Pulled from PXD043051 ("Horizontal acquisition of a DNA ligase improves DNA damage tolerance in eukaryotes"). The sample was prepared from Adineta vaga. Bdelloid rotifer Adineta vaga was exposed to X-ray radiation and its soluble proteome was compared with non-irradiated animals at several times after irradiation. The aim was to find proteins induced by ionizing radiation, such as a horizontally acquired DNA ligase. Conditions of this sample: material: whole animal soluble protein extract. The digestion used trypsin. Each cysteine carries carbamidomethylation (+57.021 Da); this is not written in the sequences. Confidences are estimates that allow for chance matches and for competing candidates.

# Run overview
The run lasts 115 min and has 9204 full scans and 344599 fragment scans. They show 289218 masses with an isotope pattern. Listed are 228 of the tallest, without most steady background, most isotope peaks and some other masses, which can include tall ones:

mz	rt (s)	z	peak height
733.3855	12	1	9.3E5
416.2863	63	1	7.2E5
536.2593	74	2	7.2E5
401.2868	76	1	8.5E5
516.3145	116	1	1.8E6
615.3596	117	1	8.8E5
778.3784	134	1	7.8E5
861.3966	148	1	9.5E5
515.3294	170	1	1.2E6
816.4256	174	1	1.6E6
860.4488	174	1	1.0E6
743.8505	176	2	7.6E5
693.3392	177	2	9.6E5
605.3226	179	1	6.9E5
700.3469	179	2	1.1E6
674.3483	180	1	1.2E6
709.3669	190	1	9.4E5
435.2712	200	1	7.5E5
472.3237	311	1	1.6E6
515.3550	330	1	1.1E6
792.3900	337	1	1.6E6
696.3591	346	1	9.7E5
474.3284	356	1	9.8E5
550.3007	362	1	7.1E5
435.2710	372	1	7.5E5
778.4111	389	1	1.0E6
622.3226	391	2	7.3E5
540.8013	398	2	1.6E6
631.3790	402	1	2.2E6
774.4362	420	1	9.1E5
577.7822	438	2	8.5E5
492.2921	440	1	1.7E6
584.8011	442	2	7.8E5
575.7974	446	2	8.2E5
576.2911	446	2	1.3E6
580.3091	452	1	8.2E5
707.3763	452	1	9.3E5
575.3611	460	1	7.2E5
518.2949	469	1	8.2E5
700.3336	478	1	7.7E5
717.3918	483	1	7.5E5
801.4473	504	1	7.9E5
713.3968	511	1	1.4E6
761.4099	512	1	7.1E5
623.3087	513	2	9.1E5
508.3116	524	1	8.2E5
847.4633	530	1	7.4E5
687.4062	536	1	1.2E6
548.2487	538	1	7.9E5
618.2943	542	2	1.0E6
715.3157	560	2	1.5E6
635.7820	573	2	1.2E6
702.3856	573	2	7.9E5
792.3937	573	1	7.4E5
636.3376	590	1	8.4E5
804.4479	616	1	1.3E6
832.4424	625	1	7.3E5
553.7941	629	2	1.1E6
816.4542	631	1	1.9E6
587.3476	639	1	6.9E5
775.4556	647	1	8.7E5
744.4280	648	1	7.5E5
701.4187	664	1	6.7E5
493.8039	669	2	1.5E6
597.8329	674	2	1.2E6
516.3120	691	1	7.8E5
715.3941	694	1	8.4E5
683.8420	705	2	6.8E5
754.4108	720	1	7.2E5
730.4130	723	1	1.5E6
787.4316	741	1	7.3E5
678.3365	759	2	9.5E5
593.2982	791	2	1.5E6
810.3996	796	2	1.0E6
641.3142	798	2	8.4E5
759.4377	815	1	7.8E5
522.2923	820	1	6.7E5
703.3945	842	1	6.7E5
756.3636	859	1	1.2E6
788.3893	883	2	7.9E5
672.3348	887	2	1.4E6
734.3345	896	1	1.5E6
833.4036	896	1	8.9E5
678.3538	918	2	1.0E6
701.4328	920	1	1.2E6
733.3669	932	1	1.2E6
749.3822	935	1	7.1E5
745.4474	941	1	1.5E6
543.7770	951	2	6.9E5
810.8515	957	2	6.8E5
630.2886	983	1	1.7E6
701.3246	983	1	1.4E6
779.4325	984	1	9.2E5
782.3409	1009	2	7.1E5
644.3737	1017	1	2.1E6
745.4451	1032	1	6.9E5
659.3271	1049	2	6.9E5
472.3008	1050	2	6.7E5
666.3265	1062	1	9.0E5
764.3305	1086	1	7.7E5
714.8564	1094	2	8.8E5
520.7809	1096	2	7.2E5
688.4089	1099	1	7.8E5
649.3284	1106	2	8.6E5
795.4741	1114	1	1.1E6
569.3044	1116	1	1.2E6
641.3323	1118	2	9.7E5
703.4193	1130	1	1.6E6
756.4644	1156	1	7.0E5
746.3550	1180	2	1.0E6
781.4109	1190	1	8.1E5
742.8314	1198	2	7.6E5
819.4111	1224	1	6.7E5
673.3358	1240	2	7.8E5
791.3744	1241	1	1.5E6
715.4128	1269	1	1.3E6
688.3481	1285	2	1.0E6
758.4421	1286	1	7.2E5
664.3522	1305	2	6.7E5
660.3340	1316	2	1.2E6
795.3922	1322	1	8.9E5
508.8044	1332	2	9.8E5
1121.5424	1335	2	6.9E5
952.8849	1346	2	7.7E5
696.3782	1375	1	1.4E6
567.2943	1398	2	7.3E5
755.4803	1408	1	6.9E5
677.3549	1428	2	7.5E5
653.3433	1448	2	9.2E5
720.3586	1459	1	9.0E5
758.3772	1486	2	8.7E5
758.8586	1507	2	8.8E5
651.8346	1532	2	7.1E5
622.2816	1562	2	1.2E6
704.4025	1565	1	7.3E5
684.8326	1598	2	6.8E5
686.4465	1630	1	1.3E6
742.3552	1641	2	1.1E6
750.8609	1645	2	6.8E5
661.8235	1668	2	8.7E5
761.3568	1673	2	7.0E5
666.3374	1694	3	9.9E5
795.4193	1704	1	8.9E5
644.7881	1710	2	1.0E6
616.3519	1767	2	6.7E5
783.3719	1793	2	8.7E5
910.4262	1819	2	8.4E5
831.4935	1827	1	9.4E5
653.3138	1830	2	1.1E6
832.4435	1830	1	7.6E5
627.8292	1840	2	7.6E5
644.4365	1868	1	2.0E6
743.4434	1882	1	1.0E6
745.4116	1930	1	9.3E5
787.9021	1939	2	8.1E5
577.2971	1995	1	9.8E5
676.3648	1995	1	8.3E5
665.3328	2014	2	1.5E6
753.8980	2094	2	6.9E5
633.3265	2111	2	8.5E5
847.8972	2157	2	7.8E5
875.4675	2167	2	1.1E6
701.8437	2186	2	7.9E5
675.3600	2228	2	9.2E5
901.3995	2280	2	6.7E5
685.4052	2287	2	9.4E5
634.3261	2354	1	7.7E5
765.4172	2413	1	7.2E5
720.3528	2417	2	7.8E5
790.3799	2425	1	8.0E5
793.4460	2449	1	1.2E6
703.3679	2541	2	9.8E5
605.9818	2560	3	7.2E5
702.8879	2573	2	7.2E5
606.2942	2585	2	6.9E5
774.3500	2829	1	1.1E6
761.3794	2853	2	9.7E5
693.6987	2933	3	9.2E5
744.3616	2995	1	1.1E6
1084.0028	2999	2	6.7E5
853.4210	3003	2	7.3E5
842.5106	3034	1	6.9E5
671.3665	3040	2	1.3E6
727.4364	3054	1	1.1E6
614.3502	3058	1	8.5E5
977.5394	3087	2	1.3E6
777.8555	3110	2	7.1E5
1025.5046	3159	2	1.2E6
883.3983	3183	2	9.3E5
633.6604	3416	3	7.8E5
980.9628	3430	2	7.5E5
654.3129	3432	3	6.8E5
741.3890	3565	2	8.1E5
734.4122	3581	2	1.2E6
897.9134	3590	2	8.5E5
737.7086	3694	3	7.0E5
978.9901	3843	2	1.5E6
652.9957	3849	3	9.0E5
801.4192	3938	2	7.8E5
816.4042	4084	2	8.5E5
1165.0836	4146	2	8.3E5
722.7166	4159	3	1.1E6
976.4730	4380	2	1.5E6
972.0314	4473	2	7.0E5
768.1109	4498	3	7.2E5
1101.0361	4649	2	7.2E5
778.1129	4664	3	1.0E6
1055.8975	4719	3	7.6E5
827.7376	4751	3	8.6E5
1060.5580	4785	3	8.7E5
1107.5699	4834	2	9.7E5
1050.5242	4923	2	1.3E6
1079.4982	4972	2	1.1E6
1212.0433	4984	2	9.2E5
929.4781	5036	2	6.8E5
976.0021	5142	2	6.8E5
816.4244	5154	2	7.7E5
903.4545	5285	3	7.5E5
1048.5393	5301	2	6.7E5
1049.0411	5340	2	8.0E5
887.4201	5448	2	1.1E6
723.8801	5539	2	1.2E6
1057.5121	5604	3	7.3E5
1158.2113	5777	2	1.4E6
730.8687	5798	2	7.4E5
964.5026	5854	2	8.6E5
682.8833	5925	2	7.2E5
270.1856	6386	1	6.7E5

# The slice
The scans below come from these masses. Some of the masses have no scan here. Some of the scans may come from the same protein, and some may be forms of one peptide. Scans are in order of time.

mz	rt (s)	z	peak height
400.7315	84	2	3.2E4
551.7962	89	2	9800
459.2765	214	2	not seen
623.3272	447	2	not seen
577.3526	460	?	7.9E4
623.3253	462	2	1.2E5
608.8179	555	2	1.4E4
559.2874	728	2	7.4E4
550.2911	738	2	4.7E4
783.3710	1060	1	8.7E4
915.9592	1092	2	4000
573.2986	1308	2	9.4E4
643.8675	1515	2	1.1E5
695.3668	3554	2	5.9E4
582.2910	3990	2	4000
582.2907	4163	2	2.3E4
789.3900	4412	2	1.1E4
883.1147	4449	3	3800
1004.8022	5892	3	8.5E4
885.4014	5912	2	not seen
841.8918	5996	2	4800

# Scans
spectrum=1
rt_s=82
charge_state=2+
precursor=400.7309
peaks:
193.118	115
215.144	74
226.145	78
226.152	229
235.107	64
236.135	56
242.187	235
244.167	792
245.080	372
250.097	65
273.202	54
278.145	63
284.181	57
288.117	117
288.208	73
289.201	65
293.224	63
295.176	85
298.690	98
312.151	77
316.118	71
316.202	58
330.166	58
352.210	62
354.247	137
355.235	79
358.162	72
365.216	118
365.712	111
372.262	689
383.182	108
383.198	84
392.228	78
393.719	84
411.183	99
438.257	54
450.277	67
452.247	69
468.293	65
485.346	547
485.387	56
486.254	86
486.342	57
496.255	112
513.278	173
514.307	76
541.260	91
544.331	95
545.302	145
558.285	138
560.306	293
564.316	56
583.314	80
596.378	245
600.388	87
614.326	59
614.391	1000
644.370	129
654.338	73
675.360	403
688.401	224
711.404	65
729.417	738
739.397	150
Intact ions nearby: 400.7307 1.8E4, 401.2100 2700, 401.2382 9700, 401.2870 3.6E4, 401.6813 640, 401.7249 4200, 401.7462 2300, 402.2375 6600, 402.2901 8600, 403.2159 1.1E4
What each peak is:
ion	m/z
LK internal	242.19
y2	244.17
DE internal	245.08
a3	288.12
y5-H2O^2+	298.69
b3	316.12
y3-NH3	355.24
DEL internal	358.16
y6^2+	365.22
y3	372.26
b4-H2O	411.18
y4	485.35
DELK internal	486.25
y5-H2O	596.38
y5	614.39
y6-H2O	711.40
y6	729.42
Proposed peptides:
1. ADELKPK	65%
2. ADEIKPK	30%
The sequence fits with Ile and with Leu.
Source protein: Uncharacterized protein (QVE165_LOCUS15677, A0A814HU37, Adineta steineri)

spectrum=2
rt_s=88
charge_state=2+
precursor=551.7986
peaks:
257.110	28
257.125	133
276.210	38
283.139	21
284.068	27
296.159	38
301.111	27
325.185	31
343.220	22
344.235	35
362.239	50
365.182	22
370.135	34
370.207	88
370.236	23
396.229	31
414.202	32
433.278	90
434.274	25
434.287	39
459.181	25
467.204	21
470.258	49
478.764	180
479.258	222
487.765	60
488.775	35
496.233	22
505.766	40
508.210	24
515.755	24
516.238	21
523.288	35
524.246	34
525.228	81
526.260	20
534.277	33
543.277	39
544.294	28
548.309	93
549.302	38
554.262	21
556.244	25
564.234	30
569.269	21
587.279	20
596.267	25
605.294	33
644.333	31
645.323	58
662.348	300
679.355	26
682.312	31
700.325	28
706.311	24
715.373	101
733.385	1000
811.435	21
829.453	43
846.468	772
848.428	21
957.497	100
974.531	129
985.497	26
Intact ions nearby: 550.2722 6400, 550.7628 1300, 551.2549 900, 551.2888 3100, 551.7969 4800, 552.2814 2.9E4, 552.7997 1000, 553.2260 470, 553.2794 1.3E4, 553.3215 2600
What each peak is:
ion	m/z
b3	257.13
y3-H2O	344.24
y3	362.24
b4	370.21
LAND internal	414.20
y4	433.28
y9-H2O^2+	478.76
y9-NH3^2+	479.26
y9^2+	487.77
y10^2+	523.29
parent-NH3^2+	543.28
y5	548.31
y6-H2O	644.33
y6-NH3	645.32
y6	662.35
y7-H2O	715.37
y7	733.39
y8-NH3	829.45
y8	846.47
y9-NH3	957.50
y9	974.53
Proposed peptides:
1. GAQLANDASKK	99%
Source protein: Uncharacterized protein (QVE165_LOCUS15677, A0A814HU37, Adineta steineri)

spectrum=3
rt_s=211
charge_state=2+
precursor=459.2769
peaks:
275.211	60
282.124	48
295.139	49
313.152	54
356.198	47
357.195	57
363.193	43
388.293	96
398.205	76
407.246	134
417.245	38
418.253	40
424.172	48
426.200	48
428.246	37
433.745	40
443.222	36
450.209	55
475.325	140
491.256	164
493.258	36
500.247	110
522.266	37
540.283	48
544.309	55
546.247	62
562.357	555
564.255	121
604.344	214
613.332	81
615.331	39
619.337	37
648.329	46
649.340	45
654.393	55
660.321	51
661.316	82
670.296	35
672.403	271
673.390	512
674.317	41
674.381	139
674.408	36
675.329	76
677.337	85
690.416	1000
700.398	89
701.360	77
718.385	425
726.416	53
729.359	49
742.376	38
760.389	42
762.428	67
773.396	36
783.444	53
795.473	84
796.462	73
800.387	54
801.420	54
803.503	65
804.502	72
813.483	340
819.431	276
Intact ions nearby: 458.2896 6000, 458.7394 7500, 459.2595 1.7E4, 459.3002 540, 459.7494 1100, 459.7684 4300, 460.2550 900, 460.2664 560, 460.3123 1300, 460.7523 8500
What each peak is:
ion	m/z
y2	275.21
b3	356.20
y3	388.29
b4-NH3	426.20
b4	443.22
y4	475.33
y5	562.36
y6-H2O	672.40
y6-NH3	673.39
y6	690.42
y7	803.50
Proposed peptides:
1. NLQSSLKK	95%
Source protein: Transcription factor BTF3 (XAT740_LOCUS14558, A0A814IPQ6, Adineta ricciae)

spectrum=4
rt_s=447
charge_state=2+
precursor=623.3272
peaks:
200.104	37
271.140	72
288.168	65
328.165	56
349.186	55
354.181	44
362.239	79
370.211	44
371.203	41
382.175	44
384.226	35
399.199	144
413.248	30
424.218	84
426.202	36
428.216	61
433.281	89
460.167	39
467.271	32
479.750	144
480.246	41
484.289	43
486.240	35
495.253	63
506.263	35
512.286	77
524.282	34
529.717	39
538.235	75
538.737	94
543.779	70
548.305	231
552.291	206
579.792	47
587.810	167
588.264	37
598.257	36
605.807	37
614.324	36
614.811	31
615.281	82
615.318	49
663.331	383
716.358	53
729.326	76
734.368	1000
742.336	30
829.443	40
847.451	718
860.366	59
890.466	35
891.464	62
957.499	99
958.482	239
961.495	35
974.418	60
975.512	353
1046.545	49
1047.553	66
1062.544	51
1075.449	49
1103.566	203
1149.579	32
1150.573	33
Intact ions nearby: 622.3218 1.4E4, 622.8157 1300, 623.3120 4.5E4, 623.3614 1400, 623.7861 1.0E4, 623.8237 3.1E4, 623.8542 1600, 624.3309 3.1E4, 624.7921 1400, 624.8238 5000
What each peak is:
ion	m/z
b3	200.10
b4	271.14
y3	362.24
GAQL internal	370.21
a5	371.20
b5-NH3	382.18
AQLA internal	384.23
b5	399.20
QLAD internal	428.22
y4	433.28
y9-NH3^2+	479.75
a6	484.29
b6-NH3	495.25
b6	512.29
y11-NH3^2+	543.78
y5	548.31
y11^2+	552.29
y12^2+	587.81
parent-H2O^2+	614.32
parent-NH3^2+	614.81
y6	663.33
y7-H2O	716.36
y7	734.37
y8-H2O	829.44
y8	847.45
y9-H2O	957.50
y9-NH3	958.48
y9	975.51
y10	1046.55
y11	1103.57
Proposed peptides:
1. AAGAQLADDASKK	99%
Source protein: Uncharacterized protein (QVE165_LOCUS15677, A0A814HU37, Adineta steineri)

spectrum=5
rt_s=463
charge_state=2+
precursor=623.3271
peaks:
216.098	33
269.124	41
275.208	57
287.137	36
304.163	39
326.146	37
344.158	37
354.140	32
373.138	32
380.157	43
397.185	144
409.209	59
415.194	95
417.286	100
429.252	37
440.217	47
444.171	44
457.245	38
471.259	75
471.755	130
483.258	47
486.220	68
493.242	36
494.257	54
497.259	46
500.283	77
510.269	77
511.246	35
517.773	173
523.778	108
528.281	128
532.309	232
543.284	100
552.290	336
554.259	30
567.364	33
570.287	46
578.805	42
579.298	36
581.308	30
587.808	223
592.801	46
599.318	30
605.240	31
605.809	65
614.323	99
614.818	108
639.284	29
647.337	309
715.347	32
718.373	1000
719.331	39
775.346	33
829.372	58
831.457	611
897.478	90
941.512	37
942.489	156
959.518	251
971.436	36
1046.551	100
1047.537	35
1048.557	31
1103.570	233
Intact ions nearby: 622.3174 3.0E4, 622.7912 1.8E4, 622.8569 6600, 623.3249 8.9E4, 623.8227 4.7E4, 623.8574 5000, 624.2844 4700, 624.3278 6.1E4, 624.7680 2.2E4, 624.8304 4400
What each peak is:
ion	m/z
SQ internal	216.10
b4-H2O	269.12
y2	275.21
b4	287.14
AGSQ internal	344.16
ADDA internal	373.14
b5-H2O	397.19
b5	415.19
y4	417.29
y9-H2O^2+	471.26
y9-NH3^2+	471.76
a6	500.28
b6-H2O	510.27
b6-NH3	511.25
y10^2+	523.78
b6	528.28
y5	532.31
y11-H2O^2+	543.28
y11^2+	552.29
y12-H2O^2+	578.81
y12-NH3^2+	579.30
b7-H2O	581.31
y12^2+	587.81
b7	599.32
parent-H2O^2+	614.32
parent-NH3^2+	614.82
y6	647.34
y7	718.37
b9	829.37
y8	831.46
y9-H2O	941.51
y9-NH3	942.49
y9	959.52
b11	971.44
y10	1046.55
y11	1103.57
Proposed peptides:
1. AAGSQLADDAAKK	99%
Source protein: a variant or close relative of Uncharacterized protein (QVE165_LOCUS15677, A0A814HU37, Adineta steineri)

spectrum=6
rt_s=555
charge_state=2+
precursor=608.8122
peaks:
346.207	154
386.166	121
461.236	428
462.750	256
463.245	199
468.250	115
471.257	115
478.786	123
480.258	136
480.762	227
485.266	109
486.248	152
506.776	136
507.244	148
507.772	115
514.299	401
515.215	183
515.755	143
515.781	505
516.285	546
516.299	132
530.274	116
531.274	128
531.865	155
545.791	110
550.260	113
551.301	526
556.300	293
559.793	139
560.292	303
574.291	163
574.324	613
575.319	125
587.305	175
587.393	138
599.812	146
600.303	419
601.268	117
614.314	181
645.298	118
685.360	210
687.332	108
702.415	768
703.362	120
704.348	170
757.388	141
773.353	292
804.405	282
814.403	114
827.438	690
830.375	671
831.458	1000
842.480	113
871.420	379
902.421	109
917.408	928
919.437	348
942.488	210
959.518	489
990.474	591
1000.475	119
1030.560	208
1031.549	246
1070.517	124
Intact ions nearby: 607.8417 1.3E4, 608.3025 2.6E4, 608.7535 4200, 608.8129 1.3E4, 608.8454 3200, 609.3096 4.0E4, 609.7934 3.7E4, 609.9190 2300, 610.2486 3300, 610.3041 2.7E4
What each peak is:
ion	m/z
y3	346.21
b4	386.17
y4	461.24
y8-H2O^2+	471.26
y8^2+	480.26
y9-H2O^2+	506.78
b5	515.22
y9^2+	515.78
y9^2+ iso1	516.29
y10^2+	551.30
y5-H2O	556.30
y5	574.32
parent-H2O^2+	599.81
parent-NH3^2+	600.30
y6	702.42
y7	831.46
b8	871.42
y8-NH3	942.49
y8	959.52
y9	1030.56
b10	1070.52
Proposed peptides:
1. DAAQEKLDQAK	99%
Source protein: Uncharacterized protein (QVE165_LOCUS15677, A0A814HU37, Adineta steineri)

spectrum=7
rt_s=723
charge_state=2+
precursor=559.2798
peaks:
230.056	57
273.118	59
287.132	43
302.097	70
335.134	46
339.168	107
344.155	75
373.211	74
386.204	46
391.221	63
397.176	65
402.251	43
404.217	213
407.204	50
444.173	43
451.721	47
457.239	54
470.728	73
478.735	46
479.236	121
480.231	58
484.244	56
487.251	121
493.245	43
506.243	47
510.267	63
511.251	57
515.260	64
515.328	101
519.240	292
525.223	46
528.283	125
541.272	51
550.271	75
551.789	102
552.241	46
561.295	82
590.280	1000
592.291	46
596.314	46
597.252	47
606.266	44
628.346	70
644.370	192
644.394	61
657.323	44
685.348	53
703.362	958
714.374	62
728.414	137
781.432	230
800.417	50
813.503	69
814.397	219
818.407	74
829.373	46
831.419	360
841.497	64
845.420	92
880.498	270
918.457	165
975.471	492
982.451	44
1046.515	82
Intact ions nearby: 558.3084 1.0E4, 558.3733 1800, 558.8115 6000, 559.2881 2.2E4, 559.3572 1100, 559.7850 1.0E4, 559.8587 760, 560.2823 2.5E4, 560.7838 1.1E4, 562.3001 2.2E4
Relative to scan 5, this peptide measures about 128.09 Da lighter. Shared peaks include scan 5's b4, b6 and b9. Moved by the same mass: that scan's y5 to 404.22 (y4 here), y6 to 519.24 (y5 here), y7 to 590.28 (y6 here), y8 to 703.36 (y7 here), y9 to 831.42 (y8 here).
What each peak is:
ion	m/z
GSQ internal	273.12
b4	287.13
ADD internal	302.10
AGSQ internal	344.16
y4-H2O	386.20
b5-H2O	397.18
y4	404.22
y8-H2O^2+	407.20
y10-H2O^2+	479.24
b6-H2O	510.27
b6-NH3	511.25
y5	519.24
b6	528.28
parent-H2O^2+	550.27
y6	590.28
y7-H2O	685.35
y7	703.36
y8-NH3	814.40
b9	829.37
y8	831.42
y9	918.46
y10	975.47
y11	1046.52
Proposed peptides:
1. AAGSQLADDAAK	99%
Source protein: a variant or close relative of Uncharacterized protein (QVE165_LOCUS15677, A0A814HU37, Adineta steineri)

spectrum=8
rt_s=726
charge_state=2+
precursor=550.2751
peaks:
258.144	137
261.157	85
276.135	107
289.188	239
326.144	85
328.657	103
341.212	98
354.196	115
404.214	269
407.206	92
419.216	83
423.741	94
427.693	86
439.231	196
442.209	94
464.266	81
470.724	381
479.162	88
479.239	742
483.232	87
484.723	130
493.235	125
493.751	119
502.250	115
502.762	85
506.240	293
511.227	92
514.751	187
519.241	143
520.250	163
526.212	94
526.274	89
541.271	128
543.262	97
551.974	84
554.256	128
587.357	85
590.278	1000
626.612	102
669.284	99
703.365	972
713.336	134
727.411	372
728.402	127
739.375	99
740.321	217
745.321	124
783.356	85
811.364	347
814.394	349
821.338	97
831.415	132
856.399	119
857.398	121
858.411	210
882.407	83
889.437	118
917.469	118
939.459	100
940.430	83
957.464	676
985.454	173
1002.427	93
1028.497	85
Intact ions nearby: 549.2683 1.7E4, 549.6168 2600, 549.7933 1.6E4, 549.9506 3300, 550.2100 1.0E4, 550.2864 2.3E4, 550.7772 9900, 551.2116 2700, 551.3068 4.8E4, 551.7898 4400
Against scan 7, this peptide measures about 18.01 Da lighter. Shared peaks include that scan's y4, y5, y6, y7 and y8. Moved by the same mass: scan 7's b9 to 811.36, y10 to 957.46, y11 to 1028.50.
What each peak is:
ion	m/z
y3	289.19
AGS(-18.01)Q internal	326.14
y4	404.21
y8-H2O^2+	407.21
y9-NH3^2+	442.21
y10-NH3^2+	470.72
y10^2+	479.24
b6-NH3	493.24
y11-NH3^2+	506.24
y11^2+	514.75
y5	519.24
parent-H2O^2+	541.27
y6	590.28
y7	703.37
b9	811.36
y8-NH3	814.39
y8	831.42
b10	882.41
y10-H2O	939.46
y10-NH3	940.43
y10	957.46
y11	1028.50
Proposed peptides:
1. AAGS(-18.01)QLADDAAK	90%
Source protein: a variant or close relative of Uncharacterized protein (QVE165_LOCUS15677, A0A814HU37, Adineta steineri)

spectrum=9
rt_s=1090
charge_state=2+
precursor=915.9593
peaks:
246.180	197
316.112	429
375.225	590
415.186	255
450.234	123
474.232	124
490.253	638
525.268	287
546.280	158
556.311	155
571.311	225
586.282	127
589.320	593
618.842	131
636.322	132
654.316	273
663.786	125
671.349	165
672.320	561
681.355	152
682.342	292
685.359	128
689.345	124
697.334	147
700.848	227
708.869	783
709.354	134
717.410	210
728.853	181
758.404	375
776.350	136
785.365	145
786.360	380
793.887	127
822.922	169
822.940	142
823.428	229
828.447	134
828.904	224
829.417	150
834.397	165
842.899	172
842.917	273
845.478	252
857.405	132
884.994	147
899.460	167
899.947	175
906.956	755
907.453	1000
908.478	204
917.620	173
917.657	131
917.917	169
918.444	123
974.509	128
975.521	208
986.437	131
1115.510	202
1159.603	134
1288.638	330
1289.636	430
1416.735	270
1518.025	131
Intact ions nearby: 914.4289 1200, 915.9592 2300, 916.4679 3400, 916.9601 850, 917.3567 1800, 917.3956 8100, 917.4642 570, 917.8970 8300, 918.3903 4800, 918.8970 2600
What each peak is:
ion	m/z
y2	246.18
b3	316.11
y3	375.23
b4	415.19
y4	490.25
b5-H2O	525.27
b6-H2O	654.32
b12^2+	671.35
b6	672.32
y12^2+	708.87
b13^2+	728.85
y13^2+	758.40
y14^2+	822.92
y14^2+ iso1	823.43
b15-NH3^2+	834.40
b15^2+	842.90
parent-H2O^2+	906.96
parent-NH3^2+	907.45
y10	1159.60
y11	1288.64
y11 iso1	1289.64
y12	1416.74
Proposed peptides:
1. GEEVKQ(+0.98)DVQQKADEVK	65%
2. GEEVKQDVQ(+0.98)QKADEVK	20%
3. GEEVKQDVQQ(+0.98)KADEVK	15%
The site of the modification is ambiguous.
Source protein: Uncharacterized protein (QVE165_LOCUS15677, A0A814HU37, Adineta steineri)

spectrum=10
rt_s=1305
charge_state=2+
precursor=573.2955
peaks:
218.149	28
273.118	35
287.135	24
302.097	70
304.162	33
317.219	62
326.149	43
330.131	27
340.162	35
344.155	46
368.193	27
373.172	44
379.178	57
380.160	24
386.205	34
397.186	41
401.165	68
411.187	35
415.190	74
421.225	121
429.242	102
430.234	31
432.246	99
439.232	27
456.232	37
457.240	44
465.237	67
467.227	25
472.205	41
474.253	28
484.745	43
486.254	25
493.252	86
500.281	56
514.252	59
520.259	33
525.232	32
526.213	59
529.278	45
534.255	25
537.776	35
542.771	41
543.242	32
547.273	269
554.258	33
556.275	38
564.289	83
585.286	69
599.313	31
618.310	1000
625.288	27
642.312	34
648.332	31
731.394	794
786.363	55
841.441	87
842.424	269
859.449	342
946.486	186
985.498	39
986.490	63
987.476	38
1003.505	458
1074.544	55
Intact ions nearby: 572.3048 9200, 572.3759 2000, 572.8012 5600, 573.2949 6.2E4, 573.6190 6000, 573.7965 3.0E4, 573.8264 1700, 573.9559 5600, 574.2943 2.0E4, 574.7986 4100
What each peak is: nothing assigned
Proposed peptides: no reliable match

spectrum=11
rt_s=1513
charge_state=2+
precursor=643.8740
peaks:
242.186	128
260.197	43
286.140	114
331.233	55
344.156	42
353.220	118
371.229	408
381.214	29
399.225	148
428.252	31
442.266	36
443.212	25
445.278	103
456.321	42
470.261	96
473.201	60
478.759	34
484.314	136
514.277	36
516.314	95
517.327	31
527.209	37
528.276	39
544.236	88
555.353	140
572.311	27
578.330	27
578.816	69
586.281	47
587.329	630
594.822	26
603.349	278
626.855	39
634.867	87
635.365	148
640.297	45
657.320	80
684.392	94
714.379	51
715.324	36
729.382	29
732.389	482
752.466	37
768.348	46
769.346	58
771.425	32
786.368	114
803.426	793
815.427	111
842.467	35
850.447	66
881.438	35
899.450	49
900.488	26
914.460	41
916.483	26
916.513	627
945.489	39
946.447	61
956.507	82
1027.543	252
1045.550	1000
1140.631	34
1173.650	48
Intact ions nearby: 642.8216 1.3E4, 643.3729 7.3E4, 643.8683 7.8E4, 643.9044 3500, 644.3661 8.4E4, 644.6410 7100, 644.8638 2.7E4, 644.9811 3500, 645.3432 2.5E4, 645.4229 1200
What each peak is:
ion	m/z
b2	242.19
y2	260.20
y3	331.23
SANA internal	344.16
b3-H2O	353.22
b3	371.23
y4-NH3	428.25
KELA internal	442.27
ELAE internal	443.21
y4	445.28
a4	456.32
b9^2+	478.76
b4	484.31
b10^2+	514.28
y5	516.31
b5	555.35
y11-NH3^2+	578.82
y11^2+	587.33
y6	603.35
parent-H2O^2+	634.87
b6	684.39
y7-H2O	714.38
y7	732.39
b7	771.43
y8	803.43
b8	842.47
y9	916.51
b9	956.51
b10	1027.54
y10	1045.55
b11	1140.63
y11	1173.65
Proposed peptides:
1. LKELAESANAIK	99%
Source protein: Transcription factor BTF3 (XAT740_LOCUS14558, A0A814IPQ6, Adineta ricciae)

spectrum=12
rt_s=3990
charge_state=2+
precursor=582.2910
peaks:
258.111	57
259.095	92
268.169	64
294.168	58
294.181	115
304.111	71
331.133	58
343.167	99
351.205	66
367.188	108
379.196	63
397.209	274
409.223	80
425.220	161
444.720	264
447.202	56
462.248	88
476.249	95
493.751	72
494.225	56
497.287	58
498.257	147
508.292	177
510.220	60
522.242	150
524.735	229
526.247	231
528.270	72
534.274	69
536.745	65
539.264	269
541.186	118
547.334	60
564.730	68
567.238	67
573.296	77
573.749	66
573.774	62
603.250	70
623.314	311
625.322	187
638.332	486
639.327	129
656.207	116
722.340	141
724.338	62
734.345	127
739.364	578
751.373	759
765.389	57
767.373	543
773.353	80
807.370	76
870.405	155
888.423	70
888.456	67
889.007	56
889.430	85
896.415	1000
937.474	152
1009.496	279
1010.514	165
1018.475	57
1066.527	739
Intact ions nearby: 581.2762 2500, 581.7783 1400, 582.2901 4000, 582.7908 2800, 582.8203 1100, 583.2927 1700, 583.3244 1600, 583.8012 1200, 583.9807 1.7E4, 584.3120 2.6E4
What each peak is:
ion	m/z
b3	268.17
y2	294.18
b4-H2O	379.20
b4	397.21
y3	425.22
a5	498.26
y4-NH3	522.24
b5	526.25
y4	539.26
parent-H2O^2+	573.30
parent-NH3^2+	573.77
b6	625.32
y5	638.33
b7-NH3	722.34
b7	739.36
y6	767.37
b8	870.41
y7	896.42
y8	1009.50
y9	1066.53
Proposed peptides:
1. PGIEEVNMFK	99%
Source protein: Transcription factor BTF3 (XAT740_LOCUS14558, A0A814IPQ6, Adineta ricciae)

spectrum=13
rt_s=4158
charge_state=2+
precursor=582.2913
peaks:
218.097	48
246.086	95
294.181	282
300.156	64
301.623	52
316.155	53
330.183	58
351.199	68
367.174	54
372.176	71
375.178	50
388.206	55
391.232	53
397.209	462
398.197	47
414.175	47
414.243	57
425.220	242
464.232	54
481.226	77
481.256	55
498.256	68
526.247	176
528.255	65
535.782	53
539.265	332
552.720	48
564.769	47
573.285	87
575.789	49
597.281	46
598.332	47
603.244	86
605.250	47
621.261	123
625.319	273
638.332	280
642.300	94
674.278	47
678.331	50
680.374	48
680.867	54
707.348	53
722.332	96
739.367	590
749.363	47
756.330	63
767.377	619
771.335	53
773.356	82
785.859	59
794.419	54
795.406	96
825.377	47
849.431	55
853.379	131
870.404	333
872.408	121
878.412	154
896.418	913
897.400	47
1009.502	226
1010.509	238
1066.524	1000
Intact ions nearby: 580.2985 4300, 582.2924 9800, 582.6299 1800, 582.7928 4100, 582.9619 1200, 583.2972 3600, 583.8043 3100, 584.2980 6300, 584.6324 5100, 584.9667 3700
The same precursor as scan 12, but 3 min later. The peaks in common include scan 12's y2, y3, y4, y5, y6, y7, y8 and y9.
What each peak is:
ion	m/z
y2	294.18
GIE internal	300.16
IEE internal	372.18
b4	397.21
y3	425.22
a5	498.26
b5	526.25
y4	539.27
parent-H2O^2+	573.29
b6	625.32
y5	638.33
b7-NH3	722.33
b7	739.37
y6-H2O	749.36
y6	767.38
b8-NH3	853.38
b8	870.40
y7-H2O	878.41
y7	896.42
y8	1009.50
y8 iso1	1010.51
y9	1066.52
Proposed peptides:
1. PGIEEVNMFK	99%
Source protein: Transcription factor BTF3 (XAT740_LOCUS14558, A0A814IPQ6, Adineta ricciae)

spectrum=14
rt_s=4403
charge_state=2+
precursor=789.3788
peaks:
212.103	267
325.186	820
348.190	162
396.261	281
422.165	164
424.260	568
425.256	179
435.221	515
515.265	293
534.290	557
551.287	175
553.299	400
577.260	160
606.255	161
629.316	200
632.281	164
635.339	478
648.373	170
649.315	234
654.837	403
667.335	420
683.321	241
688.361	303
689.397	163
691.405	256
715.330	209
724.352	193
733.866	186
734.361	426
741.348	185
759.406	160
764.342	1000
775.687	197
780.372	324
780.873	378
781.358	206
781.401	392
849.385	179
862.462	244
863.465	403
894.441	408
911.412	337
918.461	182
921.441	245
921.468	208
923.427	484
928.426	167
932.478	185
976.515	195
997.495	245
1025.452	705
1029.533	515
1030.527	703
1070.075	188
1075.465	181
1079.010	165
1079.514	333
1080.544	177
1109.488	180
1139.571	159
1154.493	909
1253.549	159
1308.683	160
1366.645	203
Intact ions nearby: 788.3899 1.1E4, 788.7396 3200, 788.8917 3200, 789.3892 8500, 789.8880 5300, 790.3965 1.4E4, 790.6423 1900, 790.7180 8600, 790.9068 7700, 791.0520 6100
What each peak is:
ion	m/z
b2	212.10
b3	325.19
y3	348.19
a4	396.26
b4	424.26
y4	435.22
y5	534.29
b5	553.30
y6-NH3	632.28
y6	649.32
b6	667.34
y7	764.34
parent-H2O^2+	780.37
parent-NH3^2+	780.87
y8	911.41
y9	1025.45
y10	1154.49
y11	1253.55
y12	1366.65
Proposed peptides:
1. PNLVENFDDVSNSK	99%
Source protein: Transcription factor BTF3 (XAT740_LOCUS14558, A0A814IPQ6, Adineta ricciae)

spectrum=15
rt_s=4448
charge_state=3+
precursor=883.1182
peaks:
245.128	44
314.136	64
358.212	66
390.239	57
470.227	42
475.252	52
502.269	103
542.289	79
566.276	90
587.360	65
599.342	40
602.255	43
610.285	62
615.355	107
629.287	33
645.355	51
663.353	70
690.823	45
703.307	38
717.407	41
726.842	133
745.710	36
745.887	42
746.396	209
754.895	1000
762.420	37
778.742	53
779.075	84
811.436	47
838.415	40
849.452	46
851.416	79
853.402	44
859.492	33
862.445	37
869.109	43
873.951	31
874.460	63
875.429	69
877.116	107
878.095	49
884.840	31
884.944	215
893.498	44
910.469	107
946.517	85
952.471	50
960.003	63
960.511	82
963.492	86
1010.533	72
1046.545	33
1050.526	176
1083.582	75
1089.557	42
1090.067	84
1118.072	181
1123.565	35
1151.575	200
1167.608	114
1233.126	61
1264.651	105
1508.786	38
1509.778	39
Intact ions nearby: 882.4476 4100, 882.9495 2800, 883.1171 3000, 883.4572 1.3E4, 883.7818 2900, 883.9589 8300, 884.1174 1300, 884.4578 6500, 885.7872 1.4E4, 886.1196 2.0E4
What each peak is:
ion	m/z
y5	475.25
y11^2+	542.29
y7	645.36
b14^2+	690.82
y8	746.40
y24^3+	778.74
y24^3+ iso1	779.08
b17^2+	851.42
y9	859.49
parent-H2O^3+	877.12
y18^2+	910.47
y10	946.52
y19^2+	960.00
y19^2+ iso1	960.51
y20^2+	1010.53
y11	1083.58
y22^2+	1089.56
y22^2+ iso1	1090.07
y23^2+	1118.07
y24^2+	1167.61
Proposed peptides:
1. AME(-18.01)VGSATVHSAQEAIHSLTGLAGEAK	85%
Source protein: Uncharacterized protein (QVE165_LOCUS15677, A0A814HU37, Adineta steineri)

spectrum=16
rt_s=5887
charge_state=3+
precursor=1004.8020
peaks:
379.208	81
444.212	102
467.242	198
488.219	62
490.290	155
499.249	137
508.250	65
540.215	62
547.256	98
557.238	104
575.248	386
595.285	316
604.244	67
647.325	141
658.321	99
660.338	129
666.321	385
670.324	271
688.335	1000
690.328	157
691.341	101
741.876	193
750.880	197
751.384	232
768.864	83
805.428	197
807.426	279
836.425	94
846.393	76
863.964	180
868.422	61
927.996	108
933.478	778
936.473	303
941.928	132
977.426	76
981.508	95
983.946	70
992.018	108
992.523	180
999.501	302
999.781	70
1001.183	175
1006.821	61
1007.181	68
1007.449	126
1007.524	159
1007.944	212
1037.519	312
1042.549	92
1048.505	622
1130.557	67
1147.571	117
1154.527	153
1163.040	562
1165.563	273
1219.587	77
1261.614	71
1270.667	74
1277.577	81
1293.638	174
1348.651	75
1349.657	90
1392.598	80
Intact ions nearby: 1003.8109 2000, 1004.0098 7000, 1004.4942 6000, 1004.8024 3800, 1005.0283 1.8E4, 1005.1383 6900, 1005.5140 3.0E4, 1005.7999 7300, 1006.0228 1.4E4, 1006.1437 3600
What each peak is: nothing assigned
Proposed peptides: no reliable match

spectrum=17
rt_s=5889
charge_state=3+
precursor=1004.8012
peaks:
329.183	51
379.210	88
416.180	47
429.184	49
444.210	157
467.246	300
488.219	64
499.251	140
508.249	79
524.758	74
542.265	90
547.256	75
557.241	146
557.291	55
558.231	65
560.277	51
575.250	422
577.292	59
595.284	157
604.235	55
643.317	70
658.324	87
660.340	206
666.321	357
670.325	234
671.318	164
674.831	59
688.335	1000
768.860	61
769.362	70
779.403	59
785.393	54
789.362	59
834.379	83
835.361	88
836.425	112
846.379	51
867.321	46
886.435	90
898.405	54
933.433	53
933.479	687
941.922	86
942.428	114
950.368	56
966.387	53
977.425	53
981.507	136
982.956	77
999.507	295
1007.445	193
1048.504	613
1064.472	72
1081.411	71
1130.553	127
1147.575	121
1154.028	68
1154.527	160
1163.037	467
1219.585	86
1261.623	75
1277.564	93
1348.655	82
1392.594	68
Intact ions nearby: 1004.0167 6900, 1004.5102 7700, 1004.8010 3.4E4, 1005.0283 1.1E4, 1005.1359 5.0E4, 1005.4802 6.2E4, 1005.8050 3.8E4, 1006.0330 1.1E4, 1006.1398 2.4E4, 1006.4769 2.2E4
What each peak is: nothing assigned
Proposed peptides: none found

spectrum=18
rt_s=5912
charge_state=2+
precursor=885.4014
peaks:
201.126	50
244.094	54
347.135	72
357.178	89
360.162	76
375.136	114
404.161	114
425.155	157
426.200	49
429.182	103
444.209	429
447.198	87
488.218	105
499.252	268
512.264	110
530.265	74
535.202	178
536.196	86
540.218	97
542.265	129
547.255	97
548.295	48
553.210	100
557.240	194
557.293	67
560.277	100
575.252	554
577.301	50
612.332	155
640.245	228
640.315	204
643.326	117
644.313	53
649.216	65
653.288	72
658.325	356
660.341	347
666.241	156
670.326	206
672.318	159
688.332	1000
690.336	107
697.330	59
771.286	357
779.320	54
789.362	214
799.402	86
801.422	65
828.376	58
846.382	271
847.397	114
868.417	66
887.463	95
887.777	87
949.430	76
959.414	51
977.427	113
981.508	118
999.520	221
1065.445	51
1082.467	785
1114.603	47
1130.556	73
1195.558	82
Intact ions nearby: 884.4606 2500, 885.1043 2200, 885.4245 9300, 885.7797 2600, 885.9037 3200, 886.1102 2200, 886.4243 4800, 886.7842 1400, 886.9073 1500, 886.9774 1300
What each peak is:
ion	m/z
b2	201.13
QD internal	244.09
LQD internal	357.18
DML internal	360.16
QDM internal	375.14
SQMG internal	404.16
y4	425.16
b4-H2O	426.20
b4	444.21
LQDM internal	488.22
PTIMS internal	530.27
y5-H2O	535.20
a5	547.26
y5	553.21
b5-H2O	557.24
b5	575.25
y6	640.25
PTIMSQ internal	658.33
a6	660.34
b6-H2O	670.33
b6	688.33
y7	771.29
b8-H2O	868.42
b9-H2O	981.51
b9	999.52
y10-NH3	1065.45
y10	1082.47
b10	1130.56
y11	1195.56
Proposed peptides:
1. SLQDMLPTIMSQMGMS	99%
Source protein: Transcription factor BTF3 (XAT740_LOCUS14558, A0A814IPQ6, Adineta ricciae)

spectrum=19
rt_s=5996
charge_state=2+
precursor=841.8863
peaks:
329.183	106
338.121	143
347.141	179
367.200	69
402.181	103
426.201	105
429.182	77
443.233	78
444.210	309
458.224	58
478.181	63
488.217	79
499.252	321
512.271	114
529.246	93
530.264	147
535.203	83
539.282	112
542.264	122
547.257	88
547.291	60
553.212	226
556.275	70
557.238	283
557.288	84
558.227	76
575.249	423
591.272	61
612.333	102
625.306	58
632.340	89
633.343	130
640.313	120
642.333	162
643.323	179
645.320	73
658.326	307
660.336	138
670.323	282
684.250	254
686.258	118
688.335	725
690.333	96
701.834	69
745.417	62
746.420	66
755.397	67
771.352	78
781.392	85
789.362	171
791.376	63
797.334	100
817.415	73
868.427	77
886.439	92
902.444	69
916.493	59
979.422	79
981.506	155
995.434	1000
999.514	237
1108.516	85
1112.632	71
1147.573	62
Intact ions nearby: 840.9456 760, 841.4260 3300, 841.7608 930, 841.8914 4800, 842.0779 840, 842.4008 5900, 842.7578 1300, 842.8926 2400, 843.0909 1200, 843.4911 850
Relative to scan 18, this peptide measures about 87.03 Da lighter. Shared peaks include scan 18's b4, b5, b6 and b9. Moved by the same mass: scan 18's y4 to 338.12 (y3 here), y6 to 553.21 (y5 here), y7 to 684.25 (y6 here), y10 to 995.43 (y9 here), y11 to 1108.52 (y10 here).
What each peak is:
ion	m/z
b3	329.18
y3	338.12
MSQ internal	347.14
b4-H2O	426.20
MLPT internal	443.23
b4	444.21
MSQM internal	478.18
LQDM internal	488.22
PTIMS internal	530.26
y5-H2O	535.20
a5	547.26
y5	553.21
b5-H2O	557.24
b5-NH3	558.23
b5	575.25
PTIMSQ internal	658.33
a6	660.34
b6-H2O	670.32
y6	684.25
b6	688.34
y7	797.33
b8-H2O	868.43
b8	886.44
b9-H2O	981.51
y9	995.43
b9	999.51
y10	1108.52
Proposed peptides:
1. SLQDMLPTIMSQMGM	99%
Source protein: Transcription factor BTF3 (XAT740_LOCUS14558, A0A814IPQ6, Adineta ricciae)

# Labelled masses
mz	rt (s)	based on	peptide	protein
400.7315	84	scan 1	ADELKPK (I or L uncertain)	Uncharacterized protein (A0A814HU37)
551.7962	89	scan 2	GAQLANDASKK	Uncharacterized protein (A0A814HU37)
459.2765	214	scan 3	NLQSSLKK	Transcription factor BTF3 (A0A814IPQ6)
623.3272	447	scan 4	AAGAQLADDASKK	Uncharacterized protein (A0A814HU37)
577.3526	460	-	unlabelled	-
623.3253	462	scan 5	AAGSQLADDAAKK	a variant or close relative of Uncharacterized protein (A0A814HU37)
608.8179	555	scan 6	DAAQEKLDQAK	Uncharacterized protein (A0A814HU37)
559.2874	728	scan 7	AAGSQLADDAAK	a variant or close relative of Uncharacterized protein (A0A814HU37)
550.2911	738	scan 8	AAGS(-18.01)QLADDAAK	a variant or close relative of Uncharacterized protein (A0A814HU37)
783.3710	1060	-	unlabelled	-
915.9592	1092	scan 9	GEEVKQ(+0.98)DVQQKADEVK (site uncertain)	Uncharacterized protein (A0A814HU37)
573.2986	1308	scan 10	unlabelled	-
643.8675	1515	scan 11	LKELAESANAIK	Transcription factor BTF3 (A0A814IPQ6)
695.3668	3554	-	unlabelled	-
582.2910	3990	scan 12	PGIEEVNMFK	Transcription factor BTF3 (A0A814IPQ6)
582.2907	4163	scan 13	PGIEEVNMFK	Transcription factor BTF3 (A0A814IPQ6)
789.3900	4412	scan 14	PNLVENFDDVSNSK	Transcription factor BTF3 (A0A814IPQ6)
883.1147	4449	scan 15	AME(-18.01)VGSATVHSAQEAIHSLTGLAGEAK	Uncharacterized protein (A0A814HU37)
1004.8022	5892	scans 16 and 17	unlabelled	-
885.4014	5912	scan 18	SLQDMLPTIMSQMGMS	Transcription factor BTF3 (A0A814IPQ6)
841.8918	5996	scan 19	SLQDMLPTIMSQMGM	Transcription factor BTF3 (A0A814IPQ6)

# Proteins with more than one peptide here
- Scans 1, 2, 4, 5, 6, 7, 8, 9 and 15: 8 peptides of Uncharacterized protein (QVE165_LOCUS15677, A0A814HU37, Adineta steineri) or of its close relatives.
- Scans 3, 11, 12, 13, 14, 18 and 19: 6 peptides of Transcription factor BTF3 (XAT740_LOCUS14558, A0A814IPQ6, Adineta ricciae). These scans cover residues 490-501, 525-532, 539-548, 580-595 and 633-646 of its 646 residues.